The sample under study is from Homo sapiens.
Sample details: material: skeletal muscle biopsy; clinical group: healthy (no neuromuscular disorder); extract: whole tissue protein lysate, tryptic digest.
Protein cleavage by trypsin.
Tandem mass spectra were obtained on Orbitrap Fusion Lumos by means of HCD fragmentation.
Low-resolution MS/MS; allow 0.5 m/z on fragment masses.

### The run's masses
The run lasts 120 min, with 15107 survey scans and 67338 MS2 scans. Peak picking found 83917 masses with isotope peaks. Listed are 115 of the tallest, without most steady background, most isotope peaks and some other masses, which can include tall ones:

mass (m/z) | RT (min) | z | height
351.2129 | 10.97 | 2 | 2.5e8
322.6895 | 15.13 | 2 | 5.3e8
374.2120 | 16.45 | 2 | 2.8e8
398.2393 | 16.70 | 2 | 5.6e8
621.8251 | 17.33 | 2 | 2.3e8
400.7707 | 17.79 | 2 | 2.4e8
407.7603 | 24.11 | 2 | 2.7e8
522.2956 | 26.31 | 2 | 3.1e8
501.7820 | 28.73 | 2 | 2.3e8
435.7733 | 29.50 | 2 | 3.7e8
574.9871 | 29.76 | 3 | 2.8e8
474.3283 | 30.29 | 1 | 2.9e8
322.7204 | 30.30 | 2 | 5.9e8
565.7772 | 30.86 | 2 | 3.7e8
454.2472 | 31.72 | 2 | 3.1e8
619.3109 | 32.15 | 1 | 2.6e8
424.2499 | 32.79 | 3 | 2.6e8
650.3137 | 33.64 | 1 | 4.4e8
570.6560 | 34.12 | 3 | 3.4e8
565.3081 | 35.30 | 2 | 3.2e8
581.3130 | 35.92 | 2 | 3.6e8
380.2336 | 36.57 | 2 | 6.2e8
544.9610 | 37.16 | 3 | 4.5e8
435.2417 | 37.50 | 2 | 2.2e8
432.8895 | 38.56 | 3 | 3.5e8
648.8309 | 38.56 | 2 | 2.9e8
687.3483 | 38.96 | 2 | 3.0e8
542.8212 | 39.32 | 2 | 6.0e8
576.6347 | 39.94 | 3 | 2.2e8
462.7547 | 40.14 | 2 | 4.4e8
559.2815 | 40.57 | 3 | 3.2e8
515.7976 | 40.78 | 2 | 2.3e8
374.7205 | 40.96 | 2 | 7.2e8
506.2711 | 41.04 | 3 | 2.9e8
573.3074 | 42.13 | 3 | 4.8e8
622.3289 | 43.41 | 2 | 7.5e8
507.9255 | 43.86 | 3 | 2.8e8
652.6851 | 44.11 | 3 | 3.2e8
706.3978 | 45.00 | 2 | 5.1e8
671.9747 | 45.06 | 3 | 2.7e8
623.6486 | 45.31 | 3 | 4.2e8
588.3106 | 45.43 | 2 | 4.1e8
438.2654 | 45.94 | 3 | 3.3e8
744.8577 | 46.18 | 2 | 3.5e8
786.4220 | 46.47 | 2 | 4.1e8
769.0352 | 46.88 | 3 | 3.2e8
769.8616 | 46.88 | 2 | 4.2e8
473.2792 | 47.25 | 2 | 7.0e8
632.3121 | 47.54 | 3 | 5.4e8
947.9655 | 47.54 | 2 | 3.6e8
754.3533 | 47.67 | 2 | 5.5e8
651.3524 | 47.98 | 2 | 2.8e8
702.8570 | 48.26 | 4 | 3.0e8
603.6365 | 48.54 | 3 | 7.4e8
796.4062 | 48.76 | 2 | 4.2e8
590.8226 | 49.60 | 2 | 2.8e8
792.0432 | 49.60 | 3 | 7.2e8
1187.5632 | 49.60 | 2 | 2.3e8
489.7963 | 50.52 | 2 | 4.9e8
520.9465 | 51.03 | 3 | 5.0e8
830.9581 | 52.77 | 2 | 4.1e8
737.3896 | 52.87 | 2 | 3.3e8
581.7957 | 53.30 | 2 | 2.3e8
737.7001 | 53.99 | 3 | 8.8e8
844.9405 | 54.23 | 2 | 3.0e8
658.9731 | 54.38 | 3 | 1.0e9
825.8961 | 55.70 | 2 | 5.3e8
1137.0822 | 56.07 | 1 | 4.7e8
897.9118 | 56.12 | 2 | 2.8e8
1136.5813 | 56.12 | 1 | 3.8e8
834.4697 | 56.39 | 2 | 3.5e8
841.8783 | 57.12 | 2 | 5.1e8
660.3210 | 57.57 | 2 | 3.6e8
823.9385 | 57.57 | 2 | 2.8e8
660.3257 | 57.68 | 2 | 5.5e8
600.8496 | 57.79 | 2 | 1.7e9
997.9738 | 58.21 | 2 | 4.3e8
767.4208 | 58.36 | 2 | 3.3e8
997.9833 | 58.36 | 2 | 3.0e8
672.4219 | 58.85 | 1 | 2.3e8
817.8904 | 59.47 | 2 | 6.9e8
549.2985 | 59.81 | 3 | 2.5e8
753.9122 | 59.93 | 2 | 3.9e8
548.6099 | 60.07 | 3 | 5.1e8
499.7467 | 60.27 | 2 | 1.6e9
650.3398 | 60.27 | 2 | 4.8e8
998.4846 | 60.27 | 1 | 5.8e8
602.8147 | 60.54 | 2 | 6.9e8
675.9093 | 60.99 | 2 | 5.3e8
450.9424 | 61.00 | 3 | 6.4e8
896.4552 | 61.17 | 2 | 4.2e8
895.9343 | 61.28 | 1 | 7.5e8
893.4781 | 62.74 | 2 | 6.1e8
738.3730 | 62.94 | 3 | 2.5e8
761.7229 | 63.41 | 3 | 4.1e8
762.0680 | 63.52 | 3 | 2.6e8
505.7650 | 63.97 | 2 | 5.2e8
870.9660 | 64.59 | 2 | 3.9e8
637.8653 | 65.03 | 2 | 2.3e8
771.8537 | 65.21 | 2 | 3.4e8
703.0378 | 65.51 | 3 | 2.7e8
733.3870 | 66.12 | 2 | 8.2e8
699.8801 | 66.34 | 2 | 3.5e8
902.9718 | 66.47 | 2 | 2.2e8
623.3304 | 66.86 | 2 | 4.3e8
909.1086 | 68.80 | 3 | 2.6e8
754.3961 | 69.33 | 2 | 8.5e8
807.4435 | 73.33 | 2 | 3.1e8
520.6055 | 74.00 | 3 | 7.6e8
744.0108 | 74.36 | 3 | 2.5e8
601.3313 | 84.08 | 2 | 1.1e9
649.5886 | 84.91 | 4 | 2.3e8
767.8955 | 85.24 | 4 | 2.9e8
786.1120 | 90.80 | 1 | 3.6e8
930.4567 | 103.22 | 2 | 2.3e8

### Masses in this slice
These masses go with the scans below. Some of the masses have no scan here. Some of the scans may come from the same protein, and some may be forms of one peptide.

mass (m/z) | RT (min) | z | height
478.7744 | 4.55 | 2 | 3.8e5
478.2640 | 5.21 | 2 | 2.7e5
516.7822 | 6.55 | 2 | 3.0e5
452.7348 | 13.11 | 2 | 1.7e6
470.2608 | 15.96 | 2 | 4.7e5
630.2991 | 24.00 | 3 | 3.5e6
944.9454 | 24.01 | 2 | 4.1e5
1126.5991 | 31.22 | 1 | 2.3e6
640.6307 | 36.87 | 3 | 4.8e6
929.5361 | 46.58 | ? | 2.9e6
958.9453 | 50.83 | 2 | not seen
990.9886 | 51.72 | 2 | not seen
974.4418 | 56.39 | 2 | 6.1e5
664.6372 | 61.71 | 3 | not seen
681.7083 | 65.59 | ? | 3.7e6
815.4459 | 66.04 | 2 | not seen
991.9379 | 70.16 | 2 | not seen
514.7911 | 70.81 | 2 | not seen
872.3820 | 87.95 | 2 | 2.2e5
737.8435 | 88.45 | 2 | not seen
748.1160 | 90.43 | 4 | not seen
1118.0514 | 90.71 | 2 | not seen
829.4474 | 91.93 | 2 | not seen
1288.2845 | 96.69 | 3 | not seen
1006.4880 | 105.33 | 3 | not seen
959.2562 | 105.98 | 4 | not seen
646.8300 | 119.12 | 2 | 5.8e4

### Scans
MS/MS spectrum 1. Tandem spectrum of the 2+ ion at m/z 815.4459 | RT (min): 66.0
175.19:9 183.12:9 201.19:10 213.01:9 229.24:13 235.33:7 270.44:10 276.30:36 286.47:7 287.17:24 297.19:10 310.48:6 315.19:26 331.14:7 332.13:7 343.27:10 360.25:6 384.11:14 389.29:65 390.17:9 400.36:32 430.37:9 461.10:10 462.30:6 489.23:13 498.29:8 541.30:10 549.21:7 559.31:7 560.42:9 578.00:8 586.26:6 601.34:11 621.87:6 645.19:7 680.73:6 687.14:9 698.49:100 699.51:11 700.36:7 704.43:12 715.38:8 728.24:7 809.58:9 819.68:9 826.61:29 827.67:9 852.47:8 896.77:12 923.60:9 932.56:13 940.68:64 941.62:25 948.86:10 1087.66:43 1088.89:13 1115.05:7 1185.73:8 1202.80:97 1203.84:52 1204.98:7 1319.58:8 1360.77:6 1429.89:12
Annotation: 175.19 = y1 +R, 276.30 = y2 +T, 389.29 = y3 +I, 601.34 = y5 +LV, 698.49 = y6 +P, 826.61 = y7 +Q, 940.68 = y8 +N, 1087.66 = y9 +F, 1202.80 = y10 +D, 687.14 = y12^2 +GI, 1429.89 = y13 +G, 715.38 = y13^2, 201.19 = b2 +LS, 315.19 = b4 +GG, 932.56 = b9, 809.58 = y7-NH3, 923.60 = y8-NH3, 1185.73 = y10-NH3, 183.12 = b2-H2O, 297.19 = b4-H2O, 287.17 = a4, 400.36 = a5, 390.17 = y3+i, 699.51 = y6+i, 827.67 = y7+i, 941.62 = y8+i, 1203.84 = y10+i
Putative peptide: LSGGIDFNQPLVITR (prob. 0.90)

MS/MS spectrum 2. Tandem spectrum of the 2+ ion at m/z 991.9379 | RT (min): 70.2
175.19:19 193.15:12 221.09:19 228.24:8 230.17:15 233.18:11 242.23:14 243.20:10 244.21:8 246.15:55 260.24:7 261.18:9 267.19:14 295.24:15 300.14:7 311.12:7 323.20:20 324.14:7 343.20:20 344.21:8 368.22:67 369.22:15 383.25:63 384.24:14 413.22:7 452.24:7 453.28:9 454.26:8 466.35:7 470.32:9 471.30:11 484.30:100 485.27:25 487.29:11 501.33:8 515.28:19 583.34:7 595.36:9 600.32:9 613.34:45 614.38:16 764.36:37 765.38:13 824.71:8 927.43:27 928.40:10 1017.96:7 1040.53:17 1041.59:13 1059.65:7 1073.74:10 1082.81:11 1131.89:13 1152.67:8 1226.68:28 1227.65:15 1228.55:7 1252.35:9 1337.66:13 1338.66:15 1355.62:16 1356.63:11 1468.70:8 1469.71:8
Annotation: 175.19 = y1 +R, 246.15 = y2 +A, 383.25 = y3 +H, 484.30 = y4 +T, 613.34 = y5 +E, 764.36 = y6 +C[Trioxidation], 927.43 = y7 +Y, 1040.53 = y8 +L, 1226.68 = y10 +GE, 1355.62 = y11 +E, 1468.70 = y12 +I, 221.09 = b2 +GY, 368.22 = b3 +F, 515.28 = b4 +F, 228.24 = y2-H2O, 466.35 = y4-H2O, 595.36 = y5-H2O, 1337.66 = y11-H2O, 1338.66 = y11-NH3, 193.15 = a2, 487.29 = a4, 600.32 = a5, 369.22 = b3+i, 384.24 = y3+i, 485.27 = y4+i, 614.38 = y5+i, 765.38 = y6+i, 928.40 = y7+i, 1041.59 = y8+i, 1227.65 = y10+i, 1356.63 = y11+i, 1469.71 = y12+i
Putative peptide: GYFFIEGELYC[Trioxidation]ETHAR (prob. 0.90)

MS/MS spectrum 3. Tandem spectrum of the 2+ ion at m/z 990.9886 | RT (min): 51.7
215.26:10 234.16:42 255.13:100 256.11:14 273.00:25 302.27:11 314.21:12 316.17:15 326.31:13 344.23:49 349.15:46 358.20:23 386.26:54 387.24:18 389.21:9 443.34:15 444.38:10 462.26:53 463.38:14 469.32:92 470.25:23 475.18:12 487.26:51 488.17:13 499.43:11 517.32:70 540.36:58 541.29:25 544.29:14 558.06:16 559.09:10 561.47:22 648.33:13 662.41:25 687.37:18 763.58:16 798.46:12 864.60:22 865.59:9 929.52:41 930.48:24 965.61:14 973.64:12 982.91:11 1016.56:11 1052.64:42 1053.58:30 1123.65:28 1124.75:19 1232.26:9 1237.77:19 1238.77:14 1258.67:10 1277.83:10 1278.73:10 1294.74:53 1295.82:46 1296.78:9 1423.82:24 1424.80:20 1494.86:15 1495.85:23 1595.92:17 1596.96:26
Annotation: 234.16 = y2 +SK, 349.15 = y3 +D, 462.26 = y4 +I, 561.47 = y5 +V, 662.41 = y6 +T, 763.58 = y7 +T, 864.60 = y8 +T, 965.61 = y9 +T, 1052.64 = y10 +S, 1123.65 = y11 +A, 1237.77 = y12 +N, 1294.74 = y13 +G, 648.33 = y13^2, 1423.82 = y14 +E, 1494.86 = y15 +A, 1595.92 = y16 +T, 798.46 = y16^2, 386.26 = b3 +[Acetyl]-TEI, 487.26 = b4 +T, 687.37 = b6 +AE, 929.52 = b9 +GNA, 1016.56 = b10 +S, 544.29 = y5-NH3, 255.13 = b2-H2O, 469.32 = b4-H2O, 540.36 = b5-H2O, 358.20 = a3, 387.24 = b3+i, 463.38 = y4+i, 470.25 = b4-H2O+i, 488.17 = b4+i, 541.29 = b5-H2O+i, 865.59 = y8+i, 930.48 = b9+i, 1053.58 = y10+i, 1124.75 = y11+i, 1238.77 = y12+i, 1295.82 = y13+i, 1424.80 = y14+i
Putative peptide: [Acetyl]-TEITAEGNASTTTTVIDSK (prob. 0.99)

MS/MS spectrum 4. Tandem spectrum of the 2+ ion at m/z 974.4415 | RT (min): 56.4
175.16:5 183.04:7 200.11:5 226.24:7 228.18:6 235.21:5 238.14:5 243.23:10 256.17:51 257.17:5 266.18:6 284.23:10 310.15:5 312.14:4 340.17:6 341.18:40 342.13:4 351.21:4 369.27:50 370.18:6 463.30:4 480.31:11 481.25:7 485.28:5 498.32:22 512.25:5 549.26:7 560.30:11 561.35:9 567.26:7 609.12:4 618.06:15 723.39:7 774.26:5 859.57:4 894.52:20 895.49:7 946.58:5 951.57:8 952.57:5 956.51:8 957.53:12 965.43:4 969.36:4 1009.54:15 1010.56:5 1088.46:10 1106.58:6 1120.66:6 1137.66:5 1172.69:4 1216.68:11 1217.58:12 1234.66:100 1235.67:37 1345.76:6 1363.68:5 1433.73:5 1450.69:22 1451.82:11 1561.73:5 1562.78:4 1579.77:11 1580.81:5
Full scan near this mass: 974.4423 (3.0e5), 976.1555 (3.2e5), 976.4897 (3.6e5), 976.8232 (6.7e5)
Annotation: 284.23 = y2 +HK, 560.30 = y4 +FE, 723.39 = y5 +Y, 894.52 = y7 +GN, 1009.54 = y8 +D, 1137.66 = y9 +Q, 1234.66 = y10 +P, 618.06 = y10^2, 1363.68 = y11 +E, 1450.69 = y12 +S, 1579.77 = y13 +E, 256.17 = b2 +[Formyl]-IN, 369.27 = b3 +L, 498.32 = b4 +E, 266.18 = y2-H2O, 1216.68 = y10-H2O, 1217.58 = y10-NH3, 1345.76 = y11-H2O, 1433.73 = y12-NH3, 1561.73 = y13-H2O, 238.14 = b2-H2O, 351.21 = b3-H2O, 480.31 = b4-H2O, 567.26 = b5-H2O, 228.18 = a2, 341.18 = a3, 965.43 = parent-H2O^2, 370.18 = b3+i, 895.49 = y7+i, 1010.56 = y8+i, 1235.67 = y10+i, 1451.82 = y12+i, 1580.81 = y13+i
Putative peptide: [Formyl]-INLESEPQDGNYFEHK (prob. 0.85)

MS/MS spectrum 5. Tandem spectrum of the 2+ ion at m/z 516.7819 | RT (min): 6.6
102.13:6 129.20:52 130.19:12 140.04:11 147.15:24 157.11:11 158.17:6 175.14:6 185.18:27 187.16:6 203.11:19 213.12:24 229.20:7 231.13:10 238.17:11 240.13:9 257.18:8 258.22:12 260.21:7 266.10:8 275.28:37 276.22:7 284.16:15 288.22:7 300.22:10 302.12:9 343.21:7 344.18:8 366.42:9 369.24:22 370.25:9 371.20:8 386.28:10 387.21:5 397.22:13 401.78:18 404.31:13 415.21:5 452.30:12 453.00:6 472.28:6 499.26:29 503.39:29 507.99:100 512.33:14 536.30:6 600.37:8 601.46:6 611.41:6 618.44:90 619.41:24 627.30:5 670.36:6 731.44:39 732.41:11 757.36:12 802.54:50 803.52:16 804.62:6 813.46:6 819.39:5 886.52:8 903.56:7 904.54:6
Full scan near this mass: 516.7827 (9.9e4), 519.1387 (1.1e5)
Annotation: 147.15 = y1 +K, 275.28 = y2 +K, 404.31 = y3 +E, 503.39 = y4 +V, 618.44 = y5 +D, 731.44 = y6 +I, 366.42 = y6^2, 802.54 = y7 +A, 401.78 = y7^2, 903.56 = y8 +T, 452.30 = y8^2, 231.13 = b2 +ET, 302.12 = b3 +A, 415.21 = b4 +I, 886.52 = b8, 129.20 = y1-H2O, 257.18 = y2-H2O, 258.22 = y2-NH3, 386.28 = y3-H2O, 600.37 = y5-H2O, 213.12 = b2-H2O, 284.16 = b3-H2O, 397.22 = b4-H2O, 512.33 = b5-H2O, 611.41 = b6-H2O, 102.13 = a1, 203.11 = a2, 507.99 = parent-H2O^2, 619.41 = y5+i, 732.41 = y6+i, 803.52 = y7+i
Putative peptide: ETAIDVEKK (prob. 0.99)

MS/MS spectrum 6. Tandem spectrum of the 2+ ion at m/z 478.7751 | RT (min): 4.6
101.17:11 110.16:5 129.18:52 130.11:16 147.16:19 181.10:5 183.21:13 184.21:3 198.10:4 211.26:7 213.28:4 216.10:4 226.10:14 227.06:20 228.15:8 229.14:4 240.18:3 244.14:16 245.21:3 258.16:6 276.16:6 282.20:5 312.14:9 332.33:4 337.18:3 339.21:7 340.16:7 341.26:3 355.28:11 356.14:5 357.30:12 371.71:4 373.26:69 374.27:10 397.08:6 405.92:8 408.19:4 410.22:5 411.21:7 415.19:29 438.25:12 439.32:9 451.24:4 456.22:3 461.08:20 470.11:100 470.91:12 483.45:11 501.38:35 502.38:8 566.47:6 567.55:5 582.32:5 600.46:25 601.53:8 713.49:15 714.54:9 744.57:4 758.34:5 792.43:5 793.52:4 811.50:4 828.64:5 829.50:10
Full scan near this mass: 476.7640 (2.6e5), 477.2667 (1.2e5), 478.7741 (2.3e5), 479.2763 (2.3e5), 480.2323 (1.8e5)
Annotation: 147.16 = y1 +K, 276.16 = y2 +E, 373.26 = y3 +P, 501.38 = y4 +K, 600.46 = y5 +V, 713.49 = y6 +I, 828.64 = y7 +D, 244.14 = b2 +QD, 456.22 = b4 +IV, 129.18 = y1-H2O, 258.16 = y2-H2O, 355.28 = y3-H2O, 582.32 = y5-H2O, 811.50 = y7-NH3, 226.10 = b2-H2O, 227.06 = b2-NH3, 339.21 = b3-H2O, 340.16 = b3-NH3, 438.25 = b4-H2O, 566.47 = b5-H2O, 792.43 = b7-H2O, 101.17 = a1, 216.10 = a2, 357.30 = b3 or y6^2, 470.11 = parent-H2O^2, 374.27 = y3+i, 502.38 = y4+i, 601.53 = y5+i, 714.54 = y6+i
Putative peptide: QDIVKPEK (prob. 0.99)

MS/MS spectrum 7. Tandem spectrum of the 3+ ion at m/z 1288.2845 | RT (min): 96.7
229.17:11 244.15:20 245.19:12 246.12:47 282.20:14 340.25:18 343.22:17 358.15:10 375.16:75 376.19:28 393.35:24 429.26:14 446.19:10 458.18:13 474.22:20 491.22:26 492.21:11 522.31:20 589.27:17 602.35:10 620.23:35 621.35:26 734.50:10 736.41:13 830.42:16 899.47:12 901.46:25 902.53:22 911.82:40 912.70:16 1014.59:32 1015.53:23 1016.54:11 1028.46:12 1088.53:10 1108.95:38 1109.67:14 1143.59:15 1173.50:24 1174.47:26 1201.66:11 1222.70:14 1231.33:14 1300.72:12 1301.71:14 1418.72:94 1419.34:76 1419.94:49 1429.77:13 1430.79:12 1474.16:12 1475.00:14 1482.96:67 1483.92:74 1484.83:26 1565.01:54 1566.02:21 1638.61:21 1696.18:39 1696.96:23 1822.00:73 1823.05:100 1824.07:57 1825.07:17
Annotation: 393.35 = y3 +FVK, 522.31 = y4 +E, 621.35 = y5 +V, 734.50 = y6 +L, 1222.70 = y10, 1822.00 = y15, 911.82 = y15^2, 1108.95 = y19^2, 1173.50 = y20^2 +E, 1482.96 = y25^2, 375.16 = b3 +MNE, 474.22 = b4 +V, 589.27 = b5 +D, 736.41 = b6 +F, 899.47 = b7 +Y, 1028.46 = b8 +E, 358.15 = b3-NH3, 446.19 = a4, 229.17 = y2-NH3 or b2-NH3, 246.12 = b2 or y2, 1823.05 = y15+i
Putative peptide: MNEVDFYEPFMDEPIAIPNKPYTEEELVEFVK (prob. 0.99)

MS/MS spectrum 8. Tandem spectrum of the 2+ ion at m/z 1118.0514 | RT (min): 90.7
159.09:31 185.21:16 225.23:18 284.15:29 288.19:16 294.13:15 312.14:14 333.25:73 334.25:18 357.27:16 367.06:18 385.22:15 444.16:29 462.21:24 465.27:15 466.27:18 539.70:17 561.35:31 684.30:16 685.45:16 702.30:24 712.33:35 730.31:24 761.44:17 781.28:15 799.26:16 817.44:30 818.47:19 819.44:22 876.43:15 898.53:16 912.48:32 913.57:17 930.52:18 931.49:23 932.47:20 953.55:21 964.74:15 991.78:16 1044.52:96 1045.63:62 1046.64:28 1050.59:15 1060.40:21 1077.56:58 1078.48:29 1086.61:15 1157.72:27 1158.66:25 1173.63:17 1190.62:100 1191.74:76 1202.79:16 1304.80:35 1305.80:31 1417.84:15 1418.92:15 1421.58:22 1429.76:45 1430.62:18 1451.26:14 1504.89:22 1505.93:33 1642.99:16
Annotation: 333.25 = y2 +WK, 462.21 = y3 +E, 561.35 = y4 +V, 761.44 = y6 +TV, 876.43 = y7 +D, 1044.52 = y9 +PA, 1157.72 = y10 +L, 1304.80 = y11 +F, 1417.84 = y12 +I, 1504.89 = y13 +S, 730.31 = b6, 817.44 = b7 +S, 1077.56 = b9 +IF, 1190.62 = b10 +L, 712.33 = b6-H2O, 912.48 = b8-H2O, 702.30 = a6, 930.52 = b8 or y8-NH3, 159.09 = immonium W, 818.47 = b7+i, 913.57 = b8-H2O+i, 1045.63 = y9+i, 1078.48 = b9+i, 1158.66 = y10+i, 1191.74 = b10+i, 1305.80 = y11+i, 1418.92 = y12+i
Putative peptide: DGFWSHSIFLPADTVVEWK picked at isotope +1 (prob. 0.99)

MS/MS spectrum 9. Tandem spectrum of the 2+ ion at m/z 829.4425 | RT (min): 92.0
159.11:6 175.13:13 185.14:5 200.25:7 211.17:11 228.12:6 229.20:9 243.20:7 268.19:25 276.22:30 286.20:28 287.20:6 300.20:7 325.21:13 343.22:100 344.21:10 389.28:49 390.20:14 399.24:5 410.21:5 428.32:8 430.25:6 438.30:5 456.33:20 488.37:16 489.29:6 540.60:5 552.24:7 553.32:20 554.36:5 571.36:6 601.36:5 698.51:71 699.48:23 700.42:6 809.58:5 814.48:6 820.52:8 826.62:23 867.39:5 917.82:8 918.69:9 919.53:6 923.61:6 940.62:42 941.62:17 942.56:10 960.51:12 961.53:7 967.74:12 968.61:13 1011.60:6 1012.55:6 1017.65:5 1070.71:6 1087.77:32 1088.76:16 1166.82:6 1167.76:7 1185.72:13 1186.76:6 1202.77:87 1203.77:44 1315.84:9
Against scan 1, the neutral mass is about 27.99 Da heavier. Recurring here: scan 1's y2, y3, y5, y6, y7, y8, y9 and y10. Shifted by that mass: that scan's b2 to 229.20, b4 to 343.22, b9 to 960.51.
Annotation: 175.13 = y1 +R, 276.22 = y2 +T, 389.28 = y3 +I, 488.37 = y4 +V, 601.36 = y5 +L, 698.51 = y6 +P, 826.62 = y7 +Q, 940.62 = y8 +N, 1087.77 = y9 +F, 1202.77 = y10 +D, 1315.84 = y11 +I, 229.20 = b2 +[Formyl]-LS, 286.20 = b3 +G, 343.22 = b4 +G, 456.33 = b5 +I, 571.36 = b6 +D, 960.51 = b9 +FNQ, 809.58 = y7-NH3, 923.61 = y8-NH3, 1070.71 = y9-NH3, 1185.72 = y10-NH3, 211.17 = b2-H2O, 268.19 = b3-H2O, 325.21 = b4-H2O, 438.30 = b5-H2O, 553.32 = b6-H2O, 814.48 = b8-H2O, 428.32 = a5, 820.52 = parent-H2O^2, 390.20 = y3+i, 489.29 = y4+i, 554.36 = b6-H2O+i, 699.48 = y6+i, 941.62 = y8+i, 961.53 = b9+i, 1088.76 = y9+i, 1186.76 = y10-NH3+i, 1203.77 = y10+i
Putative peptide: [Formyl]-LSGGIDFNQPLVITR (prob. 0.70); else LS[Formyl]GGIDFNQPLVITR (prob. 0.15)
Too few site-determining ions to place the modification firmly.

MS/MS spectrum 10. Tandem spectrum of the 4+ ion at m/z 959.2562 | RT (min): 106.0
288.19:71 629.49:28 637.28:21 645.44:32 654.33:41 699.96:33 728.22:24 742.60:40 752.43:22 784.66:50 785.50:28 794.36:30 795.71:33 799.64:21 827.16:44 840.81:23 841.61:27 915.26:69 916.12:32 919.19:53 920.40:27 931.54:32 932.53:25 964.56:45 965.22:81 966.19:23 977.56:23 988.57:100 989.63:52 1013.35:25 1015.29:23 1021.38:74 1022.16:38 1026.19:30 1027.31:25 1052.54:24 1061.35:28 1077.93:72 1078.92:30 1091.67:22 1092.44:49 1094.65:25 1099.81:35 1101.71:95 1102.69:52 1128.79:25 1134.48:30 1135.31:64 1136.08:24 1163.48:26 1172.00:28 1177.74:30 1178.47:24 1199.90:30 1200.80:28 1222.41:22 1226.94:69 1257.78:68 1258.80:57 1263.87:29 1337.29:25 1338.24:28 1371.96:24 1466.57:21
Annotation: 288.19 = y2 +IR, 794.36 = y7, 931.54 = y8 +H, 988.57 = y9 +G, 1101.71 = y10 +I, 1257.78 = y12 +GV, 629.49 = y12^2, 742.60 = y14^2 +LL, 915.26 = y17^2 +DDD, 964.56 = y18^2 +V, 1021.38 = y19^2 +L, 1077.93 = y20^2 +L, 1134.48 = y21^2 +L, 1222.41 = y35^3, 654.33 = b7, 1177.74 = b12, 784.66 = b16^2, 1061.35 = b21^2, 989.63 = y9+i, 1102.69 = y10+i, 1258.80 = y12+i
Putative peptide: LGPSTVVLDHTGGFEGLLLVDDDLLGVIGHSNFGTIR (prob. 0.99)

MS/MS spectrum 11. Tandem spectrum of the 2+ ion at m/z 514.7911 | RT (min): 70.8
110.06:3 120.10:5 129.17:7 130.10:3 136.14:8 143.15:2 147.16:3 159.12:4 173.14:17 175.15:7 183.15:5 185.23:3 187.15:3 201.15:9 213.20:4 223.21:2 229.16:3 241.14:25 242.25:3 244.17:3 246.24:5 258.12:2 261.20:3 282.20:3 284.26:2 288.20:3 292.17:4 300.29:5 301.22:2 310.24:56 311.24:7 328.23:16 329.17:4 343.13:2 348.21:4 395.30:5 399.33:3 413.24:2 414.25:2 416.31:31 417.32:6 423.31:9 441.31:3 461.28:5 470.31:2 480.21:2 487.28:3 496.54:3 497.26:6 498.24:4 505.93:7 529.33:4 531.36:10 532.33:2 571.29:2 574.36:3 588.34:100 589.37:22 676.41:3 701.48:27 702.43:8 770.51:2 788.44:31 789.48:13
Annotation: 175.15 = y1 +R, 246.24 = y2 +A, 416.31 = y4 +GI, 531.36 = y5 +D, 588.34 = y6 +G, 701.48 = y7 +I, 788.44 = y8 +S, 241.14 = b2 +[Formyl]-VL, 328.23 = b3 +S, 441.31 = b4 +I, 229.16 = y2-NH3, 571.29 = y6-NH3, 770.51 = y8-H2O, 223.21 = b2-H2O, 310.24 = b3-H2O, 423.31 = b4-H2O, 213.20 = a2, 300.29 = a3, 413.24 = a4, 470.31 = a5, 417.32 = y4+i, 532.33 = y5+i, 589.37 = y6+i, 702.43 = y7+i, 789.48 = y8+i
Putative peptide: [Formyl]-VLSIGDGIAR (prob. 0.85)

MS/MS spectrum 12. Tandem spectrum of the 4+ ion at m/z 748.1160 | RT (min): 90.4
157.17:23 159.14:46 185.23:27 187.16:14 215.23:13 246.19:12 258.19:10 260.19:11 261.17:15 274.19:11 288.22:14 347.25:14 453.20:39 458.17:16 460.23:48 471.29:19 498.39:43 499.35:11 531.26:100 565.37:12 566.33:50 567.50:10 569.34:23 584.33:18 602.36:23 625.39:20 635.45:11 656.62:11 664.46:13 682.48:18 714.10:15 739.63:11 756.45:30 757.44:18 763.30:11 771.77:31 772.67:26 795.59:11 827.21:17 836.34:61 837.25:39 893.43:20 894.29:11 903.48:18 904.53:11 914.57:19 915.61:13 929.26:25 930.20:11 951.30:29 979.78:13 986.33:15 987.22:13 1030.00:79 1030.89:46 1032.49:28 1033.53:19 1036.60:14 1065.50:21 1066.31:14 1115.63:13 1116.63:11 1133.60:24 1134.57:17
Annotation: 347.25 = y3 +AEK, 565.37 = y5 +AF, 664.46 = y6 +V, 914.57 = y8 +HI, 656.62 = y12^2, 714.10 = y13^2 +D, 771.77 = y14^2 +D, 836.34 = y15^2 +E, 929.26 = y16^2 +W, 979.78 = y17^2 +T, 625.39 = b5, 756.45 = b6 +M, 903.48 = b7 +F, 1032.49 = b8 +E, 1133.60 = b9 +T, 258.19 = y2-H2O, 1115.63 = b9-H2O, 159.14 = immonium W, 757.44 = b6+i, 904.53 = b7+i, 915.61 = y8+i, 1033.53 = b8+i, 1116.63 = b9-H2O+i, 1134.57 = b9+i
Putative peptide: LRPEEMFETWEDDLNGIHIVAFAEK (prob. 0.99)

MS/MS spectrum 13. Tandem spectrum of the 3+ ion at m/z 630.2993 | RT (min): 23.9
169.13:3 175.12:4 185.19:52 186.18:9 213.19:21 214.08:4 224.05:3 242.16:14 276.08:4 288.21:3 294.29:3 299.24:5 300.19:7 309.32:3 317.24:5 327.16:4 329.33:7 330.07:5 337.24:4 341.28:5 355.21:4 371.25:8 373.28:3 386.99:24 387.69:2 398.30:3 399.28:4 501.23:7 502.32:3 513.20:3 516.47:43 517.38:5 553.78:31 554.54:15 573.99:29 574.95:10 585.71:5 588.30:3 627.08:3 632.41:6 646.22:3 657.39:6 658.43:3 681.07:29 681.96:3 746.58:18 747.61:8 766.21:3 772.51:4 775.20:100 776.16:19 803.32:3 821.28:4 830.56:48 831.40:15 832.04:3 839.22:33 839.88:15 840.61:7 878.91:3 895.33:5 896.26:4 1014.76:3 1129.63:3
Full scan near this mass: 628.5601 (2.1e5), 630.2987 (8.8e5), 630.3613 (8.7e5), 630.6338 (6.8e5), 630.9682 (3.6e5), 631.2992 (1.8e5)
Annotation: 175.12 = y1 +R, 276.08 = y2 +T, 501.23 = y5 +PAG, 657.39 = y6 +R, 772.51 = y7 +D, 386.99 = y7^2, 516.47 = y10^2 +GSD, 573.99 = y11^2 +D, 681.07 = y13^2 +VD, 746.58 = y14^2 +M, 775.20 = y15^2 +G, 839.22 = y16^2 +Q, 895.33 = y17^2 +L, 213.19 = b2 +VL, 341.28 = b3 +Q, 398.30 = b4 +G, 553.78 = y16-H2O^3, 185.19 = a2, 502.32 = y5+i, 658.43 = y6+i
Putative peptide: VLQGMVDDGSDDRPAGTR (prob. 0.99)

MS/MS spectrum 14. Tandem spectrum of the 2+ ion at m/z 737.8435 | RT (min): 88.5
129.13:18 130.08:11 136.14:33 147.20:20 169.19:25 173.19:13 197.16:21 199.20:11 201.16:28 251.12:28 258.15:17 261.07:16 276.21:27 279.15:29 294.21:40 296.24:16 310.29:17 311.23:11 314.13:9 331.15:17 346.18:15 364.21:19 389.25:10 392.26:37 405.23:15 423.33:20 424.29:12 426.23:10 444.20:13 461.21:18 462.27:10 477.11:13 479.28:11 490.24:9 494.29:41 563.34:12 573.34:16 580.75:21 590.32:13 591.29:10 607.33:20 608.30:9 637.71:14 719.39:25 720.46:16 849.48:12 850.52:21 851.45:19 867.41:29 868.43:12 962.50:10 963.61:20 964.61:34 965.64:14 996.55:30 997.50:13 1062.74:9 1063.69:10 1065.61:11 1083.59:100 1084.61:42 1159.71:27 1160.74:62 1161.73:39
Annotation: 147.20 = y1 +K, 294.21 = y2 +F, 423.33 = y3 +E, 494.29 = y4 +A, 607.33 = y5 +I, 867.41 = y7 +EM, 996.55 = y8 +E, 1083.59 = y9 +S, 279.15 = b2 +[Formyl]-SY, 392.26 = b3 +L, 479.28 = b4 +S, 608.30 = b5 +E, 129.13 = y1-H2O, 276.21 = y2-H2O, 405.23 = y3-H2O, 849.48 = y7-H2O, 261.07 = b2-H2O, 461.21 = b4-H2O, 590.32 = b5-H2O, 719.39 = b6-H2O, 251.12 = a2, 364.21 = a3, 136.14 = immonium Y, 997.50 = y8+i, 1084.61 = y9+i
Putative peptide: [Formyl]-SYLSEEMIAEFK (prob. 0.90)

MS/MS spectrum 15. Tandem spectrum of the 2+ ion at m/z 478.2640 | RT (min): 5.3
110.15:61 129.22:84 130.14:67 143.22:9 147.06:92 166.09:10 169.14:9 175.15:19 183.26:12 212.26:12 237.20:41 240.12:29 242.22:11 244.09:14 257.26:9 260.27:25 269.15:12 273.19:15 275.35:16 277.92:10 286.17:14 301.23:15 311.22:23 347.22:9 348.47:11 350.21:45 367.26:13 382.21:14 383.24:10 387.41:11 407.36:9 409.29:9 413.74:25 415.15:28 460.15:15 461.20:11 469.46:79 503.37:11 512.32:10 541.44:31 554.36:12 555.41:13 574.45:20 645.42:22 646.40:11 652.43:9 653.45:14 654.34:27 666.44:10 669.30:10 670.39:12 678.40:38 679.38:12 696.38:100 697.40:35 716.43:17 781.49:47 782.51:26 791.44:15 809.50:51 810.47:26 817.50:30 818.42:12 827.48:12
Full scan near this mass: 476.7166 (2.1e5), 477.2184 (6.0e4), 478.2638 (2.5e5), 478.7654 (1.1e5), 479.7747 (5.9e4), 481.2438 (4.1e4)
Annotation: 147.06 = y1 +K, 260.27 = y2 +I, 347.22 = y3 +S, 541.44 = y5 +PP, 670.39 = y6 +E, 286.17 = b2 +ER, 415.15 = b3 +E, 512.32 = b4 +P, 696.38 = b6 +PS, 809.50 = b7 +I, 129.22 = y1-H2O, 242.22 = y2-H2O, 652.43 = y6-H2O, 653.45 = y6-NH3, 269.15 = b2-NH3, 678.40 = b6-H2O, 791.44 = b7-H2O, 469.46 = parent-H2O^2, 697.40 = b6+i, 810.47 = b7+i
Putative peptide: EREPPSIK (prob. 0.99)

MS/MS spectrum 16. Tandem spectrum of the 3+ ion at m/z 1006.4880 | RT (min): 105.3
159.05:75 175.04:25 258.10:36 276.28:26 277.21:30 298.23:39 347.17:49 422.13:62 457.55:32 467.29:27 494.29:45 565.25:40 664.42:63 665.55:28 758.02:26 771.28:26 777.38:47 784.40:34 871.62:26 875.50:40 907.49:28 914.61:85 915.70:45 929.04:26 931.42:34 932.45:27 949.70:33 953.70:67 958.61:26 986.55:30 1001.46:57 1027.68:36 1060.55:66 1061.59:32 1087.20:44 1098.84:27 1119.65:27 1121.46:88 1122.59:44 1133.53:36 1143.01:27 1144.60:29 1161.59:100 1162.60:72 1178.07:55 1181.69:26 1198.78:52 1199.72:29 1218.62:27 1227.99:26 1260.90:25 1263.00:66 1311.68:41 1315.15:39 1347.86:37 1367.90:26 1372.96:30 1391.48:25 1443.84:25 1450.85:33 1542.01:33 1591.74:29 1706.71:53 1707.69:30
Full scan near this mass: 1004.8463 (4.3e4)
Annotation: 276.28 = y2 +EK, 347.17 = y3 +A, 494.29 = y4 +F, 565.25 = y5 +A, 664.42 = y6 +V, 777.38 = y7 +I, 914.61 = y8 +H, 1027.68 = y9 +I, 1198.78 = y11 +NG, 1311.68 = y12 +L, 771.28 = y14^2 +DD, 929.04 = y16^2 +WE, 875.50 = y22^3, 907.49 = y23^3 +P, 298.23 = b2 +[Formyl]-LR, 784.40 = b6, 931.42 = b7 +F, 1060.55 = b8 +E, 1161.59 = b9 +T, 1591.74 = b12 +WED, 1706.71 = b13 +D, 1121.46 = b18^2, 1263.00 = b21^2 +IVA, 1181.69 = y11-NH3, 1144.60 = b9-NH3, 958.61 = b15-H2O^2, 159.05 = immonium W, 665.55 = y6+i, 915.70 = y8+i, 1061.59 = b8+i, 1162.60 = b9+i, 1199.72 = y11+i, 1707.69 = b13+i
Putative peptide: [Formyl]-LRPEEMFETWEDDLNGIHIVAFAEK (prob. 0.40)

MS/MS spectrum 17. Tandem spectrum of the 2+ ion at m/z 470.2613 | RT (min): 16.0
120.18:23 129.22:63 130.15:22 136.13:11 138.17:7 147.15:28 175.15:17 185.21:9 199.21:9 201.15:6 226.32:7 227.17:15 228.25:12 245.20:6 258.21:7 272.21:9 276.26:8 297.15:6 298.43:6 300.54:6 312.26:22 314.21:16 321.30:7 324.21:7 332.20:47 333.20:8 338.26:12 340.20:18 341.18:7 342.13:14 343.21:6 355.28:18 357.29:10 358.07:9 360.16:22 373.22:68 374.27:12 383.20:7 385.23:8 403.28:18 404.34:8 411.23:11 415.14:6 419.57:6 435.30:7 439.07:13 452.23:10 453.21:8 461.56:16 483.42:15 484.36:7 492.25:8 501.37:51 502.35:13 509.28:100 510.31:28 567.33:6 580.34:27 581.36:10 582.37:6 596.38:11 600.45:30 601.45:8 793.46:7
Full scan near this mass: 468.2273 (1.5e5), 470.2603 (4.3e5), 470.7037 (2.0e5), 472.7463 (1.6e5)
Compared with scan 6, this peptide measures about 17.03 Da lighter. Shared peaks include scan 6's y1, y2, y3, y4 and y5. Shifted by that mass: scan 6's b2 to 227.17.
Annotation: 147.15 = y1 +K, 276.26 = y2 +E, 373.22 = y3 +P, 501.37 = y4 +K, 600.45 = y5 +V, 357.29 = y6^2 +I, 227.17 = b2 +[Gln->pyro-Glu]-QD, 340.20 = b3 +I, 567.33 = b5 +VK, 793.46 = b7 +PE, 129.22 = y1-H2O, 258.21 = y2-H2O, 355.28 = y3-H2O, 199.21 = a2, 312.26 = a3, 411.23 = a4, 461.56 = parent-H2O^2, 374.27 = y3+i, 502.35 = y4+i, 601.45 = y5+i
Putative peptide: [Gln->pyro-Glu]-QDIVKPEK (prob. 0.99)

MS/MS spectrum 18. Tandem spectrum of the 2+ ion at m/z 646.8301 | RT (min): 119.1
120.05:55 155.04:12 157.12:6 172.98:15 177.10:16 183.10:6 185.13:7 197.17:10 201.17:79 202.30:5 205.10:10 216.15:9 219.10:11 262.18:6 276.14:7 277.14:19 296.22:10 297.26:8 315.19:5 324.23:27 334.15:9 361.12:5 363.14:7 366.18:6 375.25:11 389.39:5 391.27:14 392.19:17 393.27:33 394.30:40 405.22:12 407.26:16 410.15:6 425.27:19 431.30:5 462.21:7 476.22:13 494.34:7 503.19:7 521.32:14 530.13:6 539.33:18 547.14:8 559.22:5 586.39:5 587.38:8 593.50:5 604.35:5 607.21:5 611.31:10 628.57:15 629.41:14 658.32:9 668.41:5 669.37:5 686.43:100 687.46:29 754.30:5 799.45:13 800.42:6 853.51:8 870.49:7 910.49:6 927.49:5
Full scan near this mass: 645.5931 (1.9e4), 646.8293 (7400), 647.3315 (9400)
Annotation: 219.10 = y2 +EA, 366.18 = y3 +F, 494.34 = y5 +AG, 324.23 = b3 +E[Dehydrated]IV, 425.27 = b4 +T, 539.33 = b5 +N, 686.43 = b6 +F, 799.45 = b7 +L, 870.49 = b8 +A, 927.49 = b9 +G, 201.17 = y2-H2O, 405.22 = y4-H2O, 476.22 = y5-H2O, 407.26 = b4-H2O, 521.32 = b5-H2O, 668.41 = b6-H2O, 669.37 = b6-NH3, 853.51 = b8-NH3, 910.49 = b9-NH3, 197.17 = a2, 296.22 = a3, 120.05 = immonium F, 687.46 = b6+i, 800.42 = b7+i
Putative peptide: E[Dehydrated]IVTNFLAGFEA (prob. 0.55); else EIVT[Dehydrated]NFLAGFEA (prob. 0.30)
Too few site-determining ions to place the modification firmly.

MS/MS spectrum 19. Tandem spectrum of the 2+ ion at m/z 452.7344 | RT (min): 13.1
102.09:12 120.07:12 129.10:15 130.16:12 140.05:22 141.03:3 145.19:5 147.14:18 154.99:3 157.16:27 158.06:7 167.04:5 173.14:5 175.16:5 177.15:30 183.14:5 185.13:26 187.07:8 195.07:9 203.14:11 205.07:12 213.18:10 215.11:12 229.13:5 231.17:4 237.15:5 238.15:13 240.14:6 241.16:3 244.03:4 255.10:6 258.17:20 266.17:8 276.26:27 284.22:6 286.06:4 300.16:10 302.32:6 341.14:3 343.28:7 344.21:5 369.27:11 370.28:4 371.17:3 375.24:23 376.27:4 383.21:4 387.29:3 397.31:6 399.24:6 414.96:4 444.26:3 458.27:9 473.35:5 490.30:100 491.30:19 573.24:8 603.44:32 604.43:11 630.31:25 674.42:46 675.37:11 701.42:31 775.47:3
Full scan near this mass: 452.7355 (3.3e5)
Compared with scan 5, the neutral mass is about 128.09 Da lighter. Recurring here: that scan's b2 and y1. Shifted by that mass: that scan's y3 to 276.26 (y2 here), y4 to 375.24 (y3 here), y5 to 490.30 (y4 here), y6 to 603.44 (y5 here), y7 to 674.42 (y6 here).
Annotation: 147.14 = y1 +K, 276.26 = y2 +E, 375.24 = y3 +V, 490.30 = y4 +D, 603.44 = y5 +I, 674.42 = y6 +A, 775.47 = y7 +T, 231.17 = b2 +ET, 129.10 = y1-H2O, 258.17 = y2-H2O, 473.35 = y4-NH3, 213.18 = b2-H2O, 284.22 = b3-H2O, 397.31 = b4-H2O, 102.09 = a1, 203.14 = a2, 387.29 = a4, 376.27 = y3+i, 491.30 = y4+i, 604.43 = y5+i, 675.37 = y6+i
Putative peptide: ETAIDVEK (prob. 0.99)

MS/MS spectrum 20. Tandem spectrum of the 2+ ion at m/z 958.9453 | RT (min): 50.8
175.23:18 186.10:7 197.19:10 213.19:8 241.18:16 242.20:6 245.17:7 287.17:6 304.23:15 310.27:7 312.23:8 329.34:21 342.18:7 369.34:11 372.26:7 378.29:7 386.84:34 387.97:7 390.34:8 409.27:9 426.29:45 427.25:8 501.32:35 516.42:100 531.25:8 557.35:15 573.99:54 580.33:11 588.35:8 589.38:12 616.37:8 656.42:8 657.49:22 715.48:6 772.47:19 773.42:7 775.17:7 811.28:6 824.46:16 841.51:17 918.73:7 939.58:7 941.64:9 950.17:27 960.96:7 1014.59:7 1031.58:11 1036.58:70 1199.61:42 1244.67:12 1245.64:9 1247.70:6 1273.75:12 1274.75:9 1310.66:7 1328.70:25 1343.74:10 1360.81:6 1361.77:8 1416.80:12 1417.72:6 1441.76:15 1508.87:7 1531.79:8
Relative to scan 13, the neutral mass is about 28.00 Da heavier. Shared peaks include scan 13's y1, y5, y6, y7, y10^2, y11^2 and y15^2. Shifted by that mass: scan 13's b2 to 241.18, b3 to 369.34, b4 to 426.29.
Annotation: 175.23 = y1 +R, 501.32 = y5, 657.49 = y6 +R, 772.47 = y7 +D, 1031.58 = y10 +GSD, 516.42 = y10^2, 573.99 = y11^2 +D, 1360.81 = y13 +VD, 775.17 = y15^2 +GM, 241.18 = b2 +[Formyl]-VL, 369.34 = b3 +Q, 426.29 = b4 +G, 557.35 = b5 +M, 656.42 = b6 +V, 1416.80 = b13, 1014.59 = y10-NH3, 1244.67 = y12-NH3, 1343.74 = y13-NH3, 1531.79 = y15-NH3, 409.27 = b4-NH3, 213.19 = a2, 950.17 = parent-H2O^2, 427.25 = b4+i, 773.42 = y7+i, 1245.64 = y12-NH3+i, 1417.72 = b13+i
Putative peptide: [Formyl]-VLQGMVDDGSDDRPAGTR (prob. 0.90)

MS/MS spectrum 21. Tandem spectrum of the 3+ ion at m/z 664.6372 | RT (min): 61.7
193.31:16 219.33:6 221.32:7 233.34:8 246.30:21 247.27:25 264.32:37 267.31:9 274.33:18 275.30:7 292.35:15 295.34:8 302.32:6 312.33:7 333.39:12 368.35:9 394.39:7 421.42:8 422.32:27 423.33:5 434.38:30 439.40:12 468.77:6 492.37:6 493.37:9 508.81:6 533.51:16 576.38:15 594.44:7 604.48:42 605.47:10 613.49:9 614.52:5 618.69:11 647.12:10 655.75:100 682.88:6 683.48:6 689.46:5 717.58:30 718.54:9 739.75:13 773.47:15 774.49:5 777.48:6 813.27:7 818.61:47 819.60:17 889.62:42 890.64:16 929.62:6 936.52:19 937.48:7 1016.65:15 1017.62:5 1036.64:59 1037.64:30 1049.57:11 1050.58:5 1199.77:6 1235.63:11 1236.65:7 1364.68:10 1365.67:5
Relative to scan 2, the neutral mass is about 9.03 Da heavier. Shared peaks include scan 2's b2, b3, y2 and y5. Moved by the same mass: scan 2's y6 to 773.47, y7 to 936.52, y8 to 1049.57, y10 to 1235.63, y11 to 1364.68.
Annotation: 246.30 = y2 +AR, 613.49 = y5 +ETH, 773.47 = y6 +C[Carbamidomethyl], 936.52 = y7 +Y, 468.77 = y7^2, 1049.57 = y8 +L, 1235.63 = y10 +GE, 618.69 = y10^2, 1364.68 = y11 +E, 682.88 = y11^2, 739.75 = y12^2 +I, 493.37 = y12^3, 813.27 = y13^2 +F, 221.32 = b2 +GY, 368.35 = b3 +F, 193.31 = a2, 774.49 = y6+i, 937.48 = y7+i, 1050.58 = y8+i, 1236.65 = y10+i, 1365.67 = y11+i
Putative peptide: GYFFIEGELYC[Carbamidomethyl]ETHAR (prob. 0.90)

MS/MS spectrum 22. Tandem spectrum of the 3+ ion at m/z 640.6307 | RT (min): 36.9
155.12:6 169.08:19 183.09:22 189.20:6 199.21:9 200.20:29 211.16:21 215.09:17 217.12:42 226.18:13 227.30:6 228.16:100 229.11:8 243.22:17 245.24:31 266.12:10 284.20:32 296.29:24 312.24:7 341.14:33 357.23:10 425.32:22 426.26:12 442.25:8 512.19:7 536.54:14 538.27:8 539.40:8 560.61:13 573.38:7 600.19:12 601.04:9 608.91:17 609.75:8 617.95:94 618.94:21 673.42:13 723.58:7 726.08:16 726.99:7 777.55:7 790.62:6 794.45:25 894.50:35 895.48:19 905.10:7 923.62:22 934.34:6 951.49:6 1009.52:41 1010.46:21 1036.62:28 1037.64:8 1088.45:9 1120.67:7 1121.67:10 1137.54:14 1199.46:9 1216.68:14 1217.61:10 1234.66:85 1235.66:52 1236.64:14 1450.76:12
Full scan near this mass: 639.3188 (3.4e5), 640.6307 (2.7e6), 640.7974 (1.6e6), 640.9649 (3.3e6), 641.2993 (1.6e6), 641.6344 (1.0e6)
Relative to scan 4, this peptide measures about 28.00 Da lighter. Recurring here: scan 4's y2, y5, y7, y8, y9, y10, y10^2 and y12. Moved by the same mass: scan 4's b2 to 228.16, b3 to 341.14.
Annotation: 284.20 = y2 +HK, 723.58 = y5 +YFE, 894.50 = y7 +GN, 1009.52 = y8 +D, 1137.54 = y9 +Q, 1234.66 = y10 +P, 617.95 = y10^2, 1450.76 = y12 +SE, 726.08 = y12^2, 790.62 = y13^2 +E, 228.16 = b2 +IN, 341.14 = b3 +L, 266.12 = y2-H2O, 608.91 = y10-H2O^2, 673.42 = y11-H2O^2, 211.16 = b2-NH3, 539.40 = b5-H2O, 200.20 = a2, 442.25 = a4, 895.48 = y7+i, 1010.46 = y8+i, 1235.66 = y10+i
Putative peptide: INLESEPQDGNYFEHK (prob. 0.99)

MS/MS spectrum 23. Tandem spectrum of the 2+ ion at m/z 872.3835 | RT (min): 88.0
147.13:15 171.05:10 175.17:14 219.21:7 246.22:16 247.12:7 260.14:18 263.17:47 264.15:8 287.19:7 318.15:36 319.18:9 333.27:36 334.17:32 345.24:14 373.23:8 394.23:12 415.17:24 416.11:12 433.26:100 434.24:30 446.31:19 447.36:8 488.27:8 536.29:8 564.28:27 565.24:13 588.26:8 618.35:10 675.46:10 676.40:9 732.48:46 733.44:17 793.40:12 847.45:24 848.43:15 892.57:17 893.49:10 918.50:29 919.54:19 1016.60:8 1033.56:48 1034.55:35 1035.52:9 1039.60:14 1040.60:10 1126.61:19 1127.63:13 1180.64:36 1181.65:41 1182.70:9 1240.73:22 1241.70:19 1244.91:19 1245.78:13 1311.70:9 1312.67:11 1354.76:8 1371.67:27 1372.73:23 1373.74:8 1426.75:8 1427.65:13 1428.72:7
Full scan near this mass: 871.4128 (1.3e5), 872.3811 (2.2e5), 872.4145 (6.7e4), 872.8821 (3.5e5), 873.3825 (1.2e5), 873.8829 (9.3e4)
Annotation: 147.13 = y1 +K, 246.22 = y2 +V, 333.27 = y3 +S, 446.31 = y4 +I, 618.35 = y6 +GD, 675.46 = y7 +G, 732.48 = y8 +G, 847.45 = y9 +D, 918.50 = y10 +A, 1033.56 = y11 +D, 1180.64 = y12 +F, 1311.70 = y13 +M, 1426.75 = y14 +D, 171.05 = b2 +[Formyl]-AA, 318.15 = b3 +F, 433.26 = b4 +D, 564.28 = b5 +M, 1126.61 = b11, 1016.60 = y11-NH3, 415.17 = b4-H2O, 536.29 = a5, 434.24 = b4+i, 565.24 = b5+i, 733.44 = y8+i, 848.43 = y9+i, 919.54 = y10+i, 1034.55 = y11+i, 1127.63 = b11+i
Putative peptide: [Formyl]-AAFDMFDADGGGDISVK (prob. 0.85)

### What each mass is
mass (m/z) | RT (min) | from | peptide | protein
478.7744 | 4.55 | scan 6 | QDIVKPEK | TRDN
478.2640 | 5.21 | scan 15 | EREPPSIK | TRDN
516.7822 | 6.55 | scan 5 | ETAIDVEKK | TRDN
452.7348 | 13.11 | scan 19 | ETAIDVEK | TRDN
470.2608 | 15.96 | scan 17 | [Gln->pyro-Glu]-QDIVKPEK | TRDN
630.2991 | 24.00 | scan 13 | VLQGMVDDGSDDRPAGTR | PDLIM3
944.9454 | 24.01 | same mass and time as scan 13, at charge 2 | VLQGMVDDGSDDRPAGTR | PDLIM3
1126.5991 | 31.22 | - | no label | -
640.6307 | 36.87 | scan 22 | INLESEPQDGNYFEHK | PDLIM3
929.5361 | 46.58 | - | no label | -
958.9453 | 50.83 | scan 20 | [Formyl]-VLQGMVDDGSDDRPAGTR | PDLIM3
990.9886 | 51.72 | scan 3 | [Acetyl]-TEITAEGNASTTTTVIDSK | TRDN
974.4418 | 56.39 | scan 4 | [Formyl]-INLESEPQDGNYFEHK | PDLIM3
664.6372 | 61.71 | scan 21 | GYFFIEGELYC[Carbamidomethyl]ETHAR | PDLIM3
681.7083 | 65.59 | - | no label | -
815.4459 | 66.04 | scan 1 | LSGGIDFNQPLVITR | PDLIM3
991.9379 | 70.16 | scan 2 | GYFFIEGELYC[Trioxidation]ETHAR | PDLIM3
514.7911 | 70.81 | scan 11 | [Formyl]-VLSIGDGIAR | ATP5F1A
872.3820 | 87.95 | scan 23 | [Formyl]-AAFDMFDADGGGDISVK | TNNC2
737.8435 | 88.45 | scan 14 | [Formyl]-SYLSEEMIAEFK | TNNC2
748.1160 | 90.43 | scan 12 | LRPEEMFETWEDDLNGIHIVAFAEK | CASQ2
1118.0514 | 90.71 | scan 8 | DGFWSHSIFLPADTVVEWK picked at isotope +1 | STBD1
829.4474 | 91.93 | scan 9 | [Formyl]-LSGGIDFNQPLVITR (site uncertain) | PDLIM3
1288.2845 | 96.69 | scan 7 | MNEVDFYEPFMDEPIAIPNKPYTEEELVEFVK | CASQ2
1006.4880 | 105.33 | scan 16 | [Formyl]-LRPEEMFETWEDDLNGIHIVAFAEK (only a guess) | CASQ2, if the peptide is right
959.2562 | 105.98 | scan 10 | LGPSTVVLDHTGGFEGLLLVDDDLLGVIGHSNFGTIR | RNF123
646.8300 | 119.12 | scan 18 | E[Dehydrated]IVTNFLAGFEA (site uncertain) | ATP5F1A

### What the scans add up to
- Scans 1, 2, 4, 9, 13, 20, 21 and 22: 4 peptides of PDZ and LIM domain protein 3 (PDLIM3, Q53GG5). These scans cover residues 17-31, 103-118, 255-272 and 331-346 of its 364 residues.
- Scans 3, 5, 6, 15, 17 and 19: 5 peptides of Triadin (TRDN, Q13061). These scans cover residues 2-20, 342-350, 543-550 and 586-593 of its 729 residues.
- Scans 7 and 12: 2 peptides of Calsequestrin-2 (CASQ2, O14958). These scans cover residues 211-242 and 252-276 of its 399 residues. Scan 16 may belong here too.
- Scans 11 and 18: 2 peptides of ATP synthase F(1) complex subunit alpha, mitochondrial (ATP5F1A, P25705). These scans cover residues 74-83 and 542-553 of its 553 residues.
- Scans 14 and 23: 2 peptides of Troponin C, skeletal muscle (TNNC2, P02585). These scans cover residues 10-38 of its 160 residues.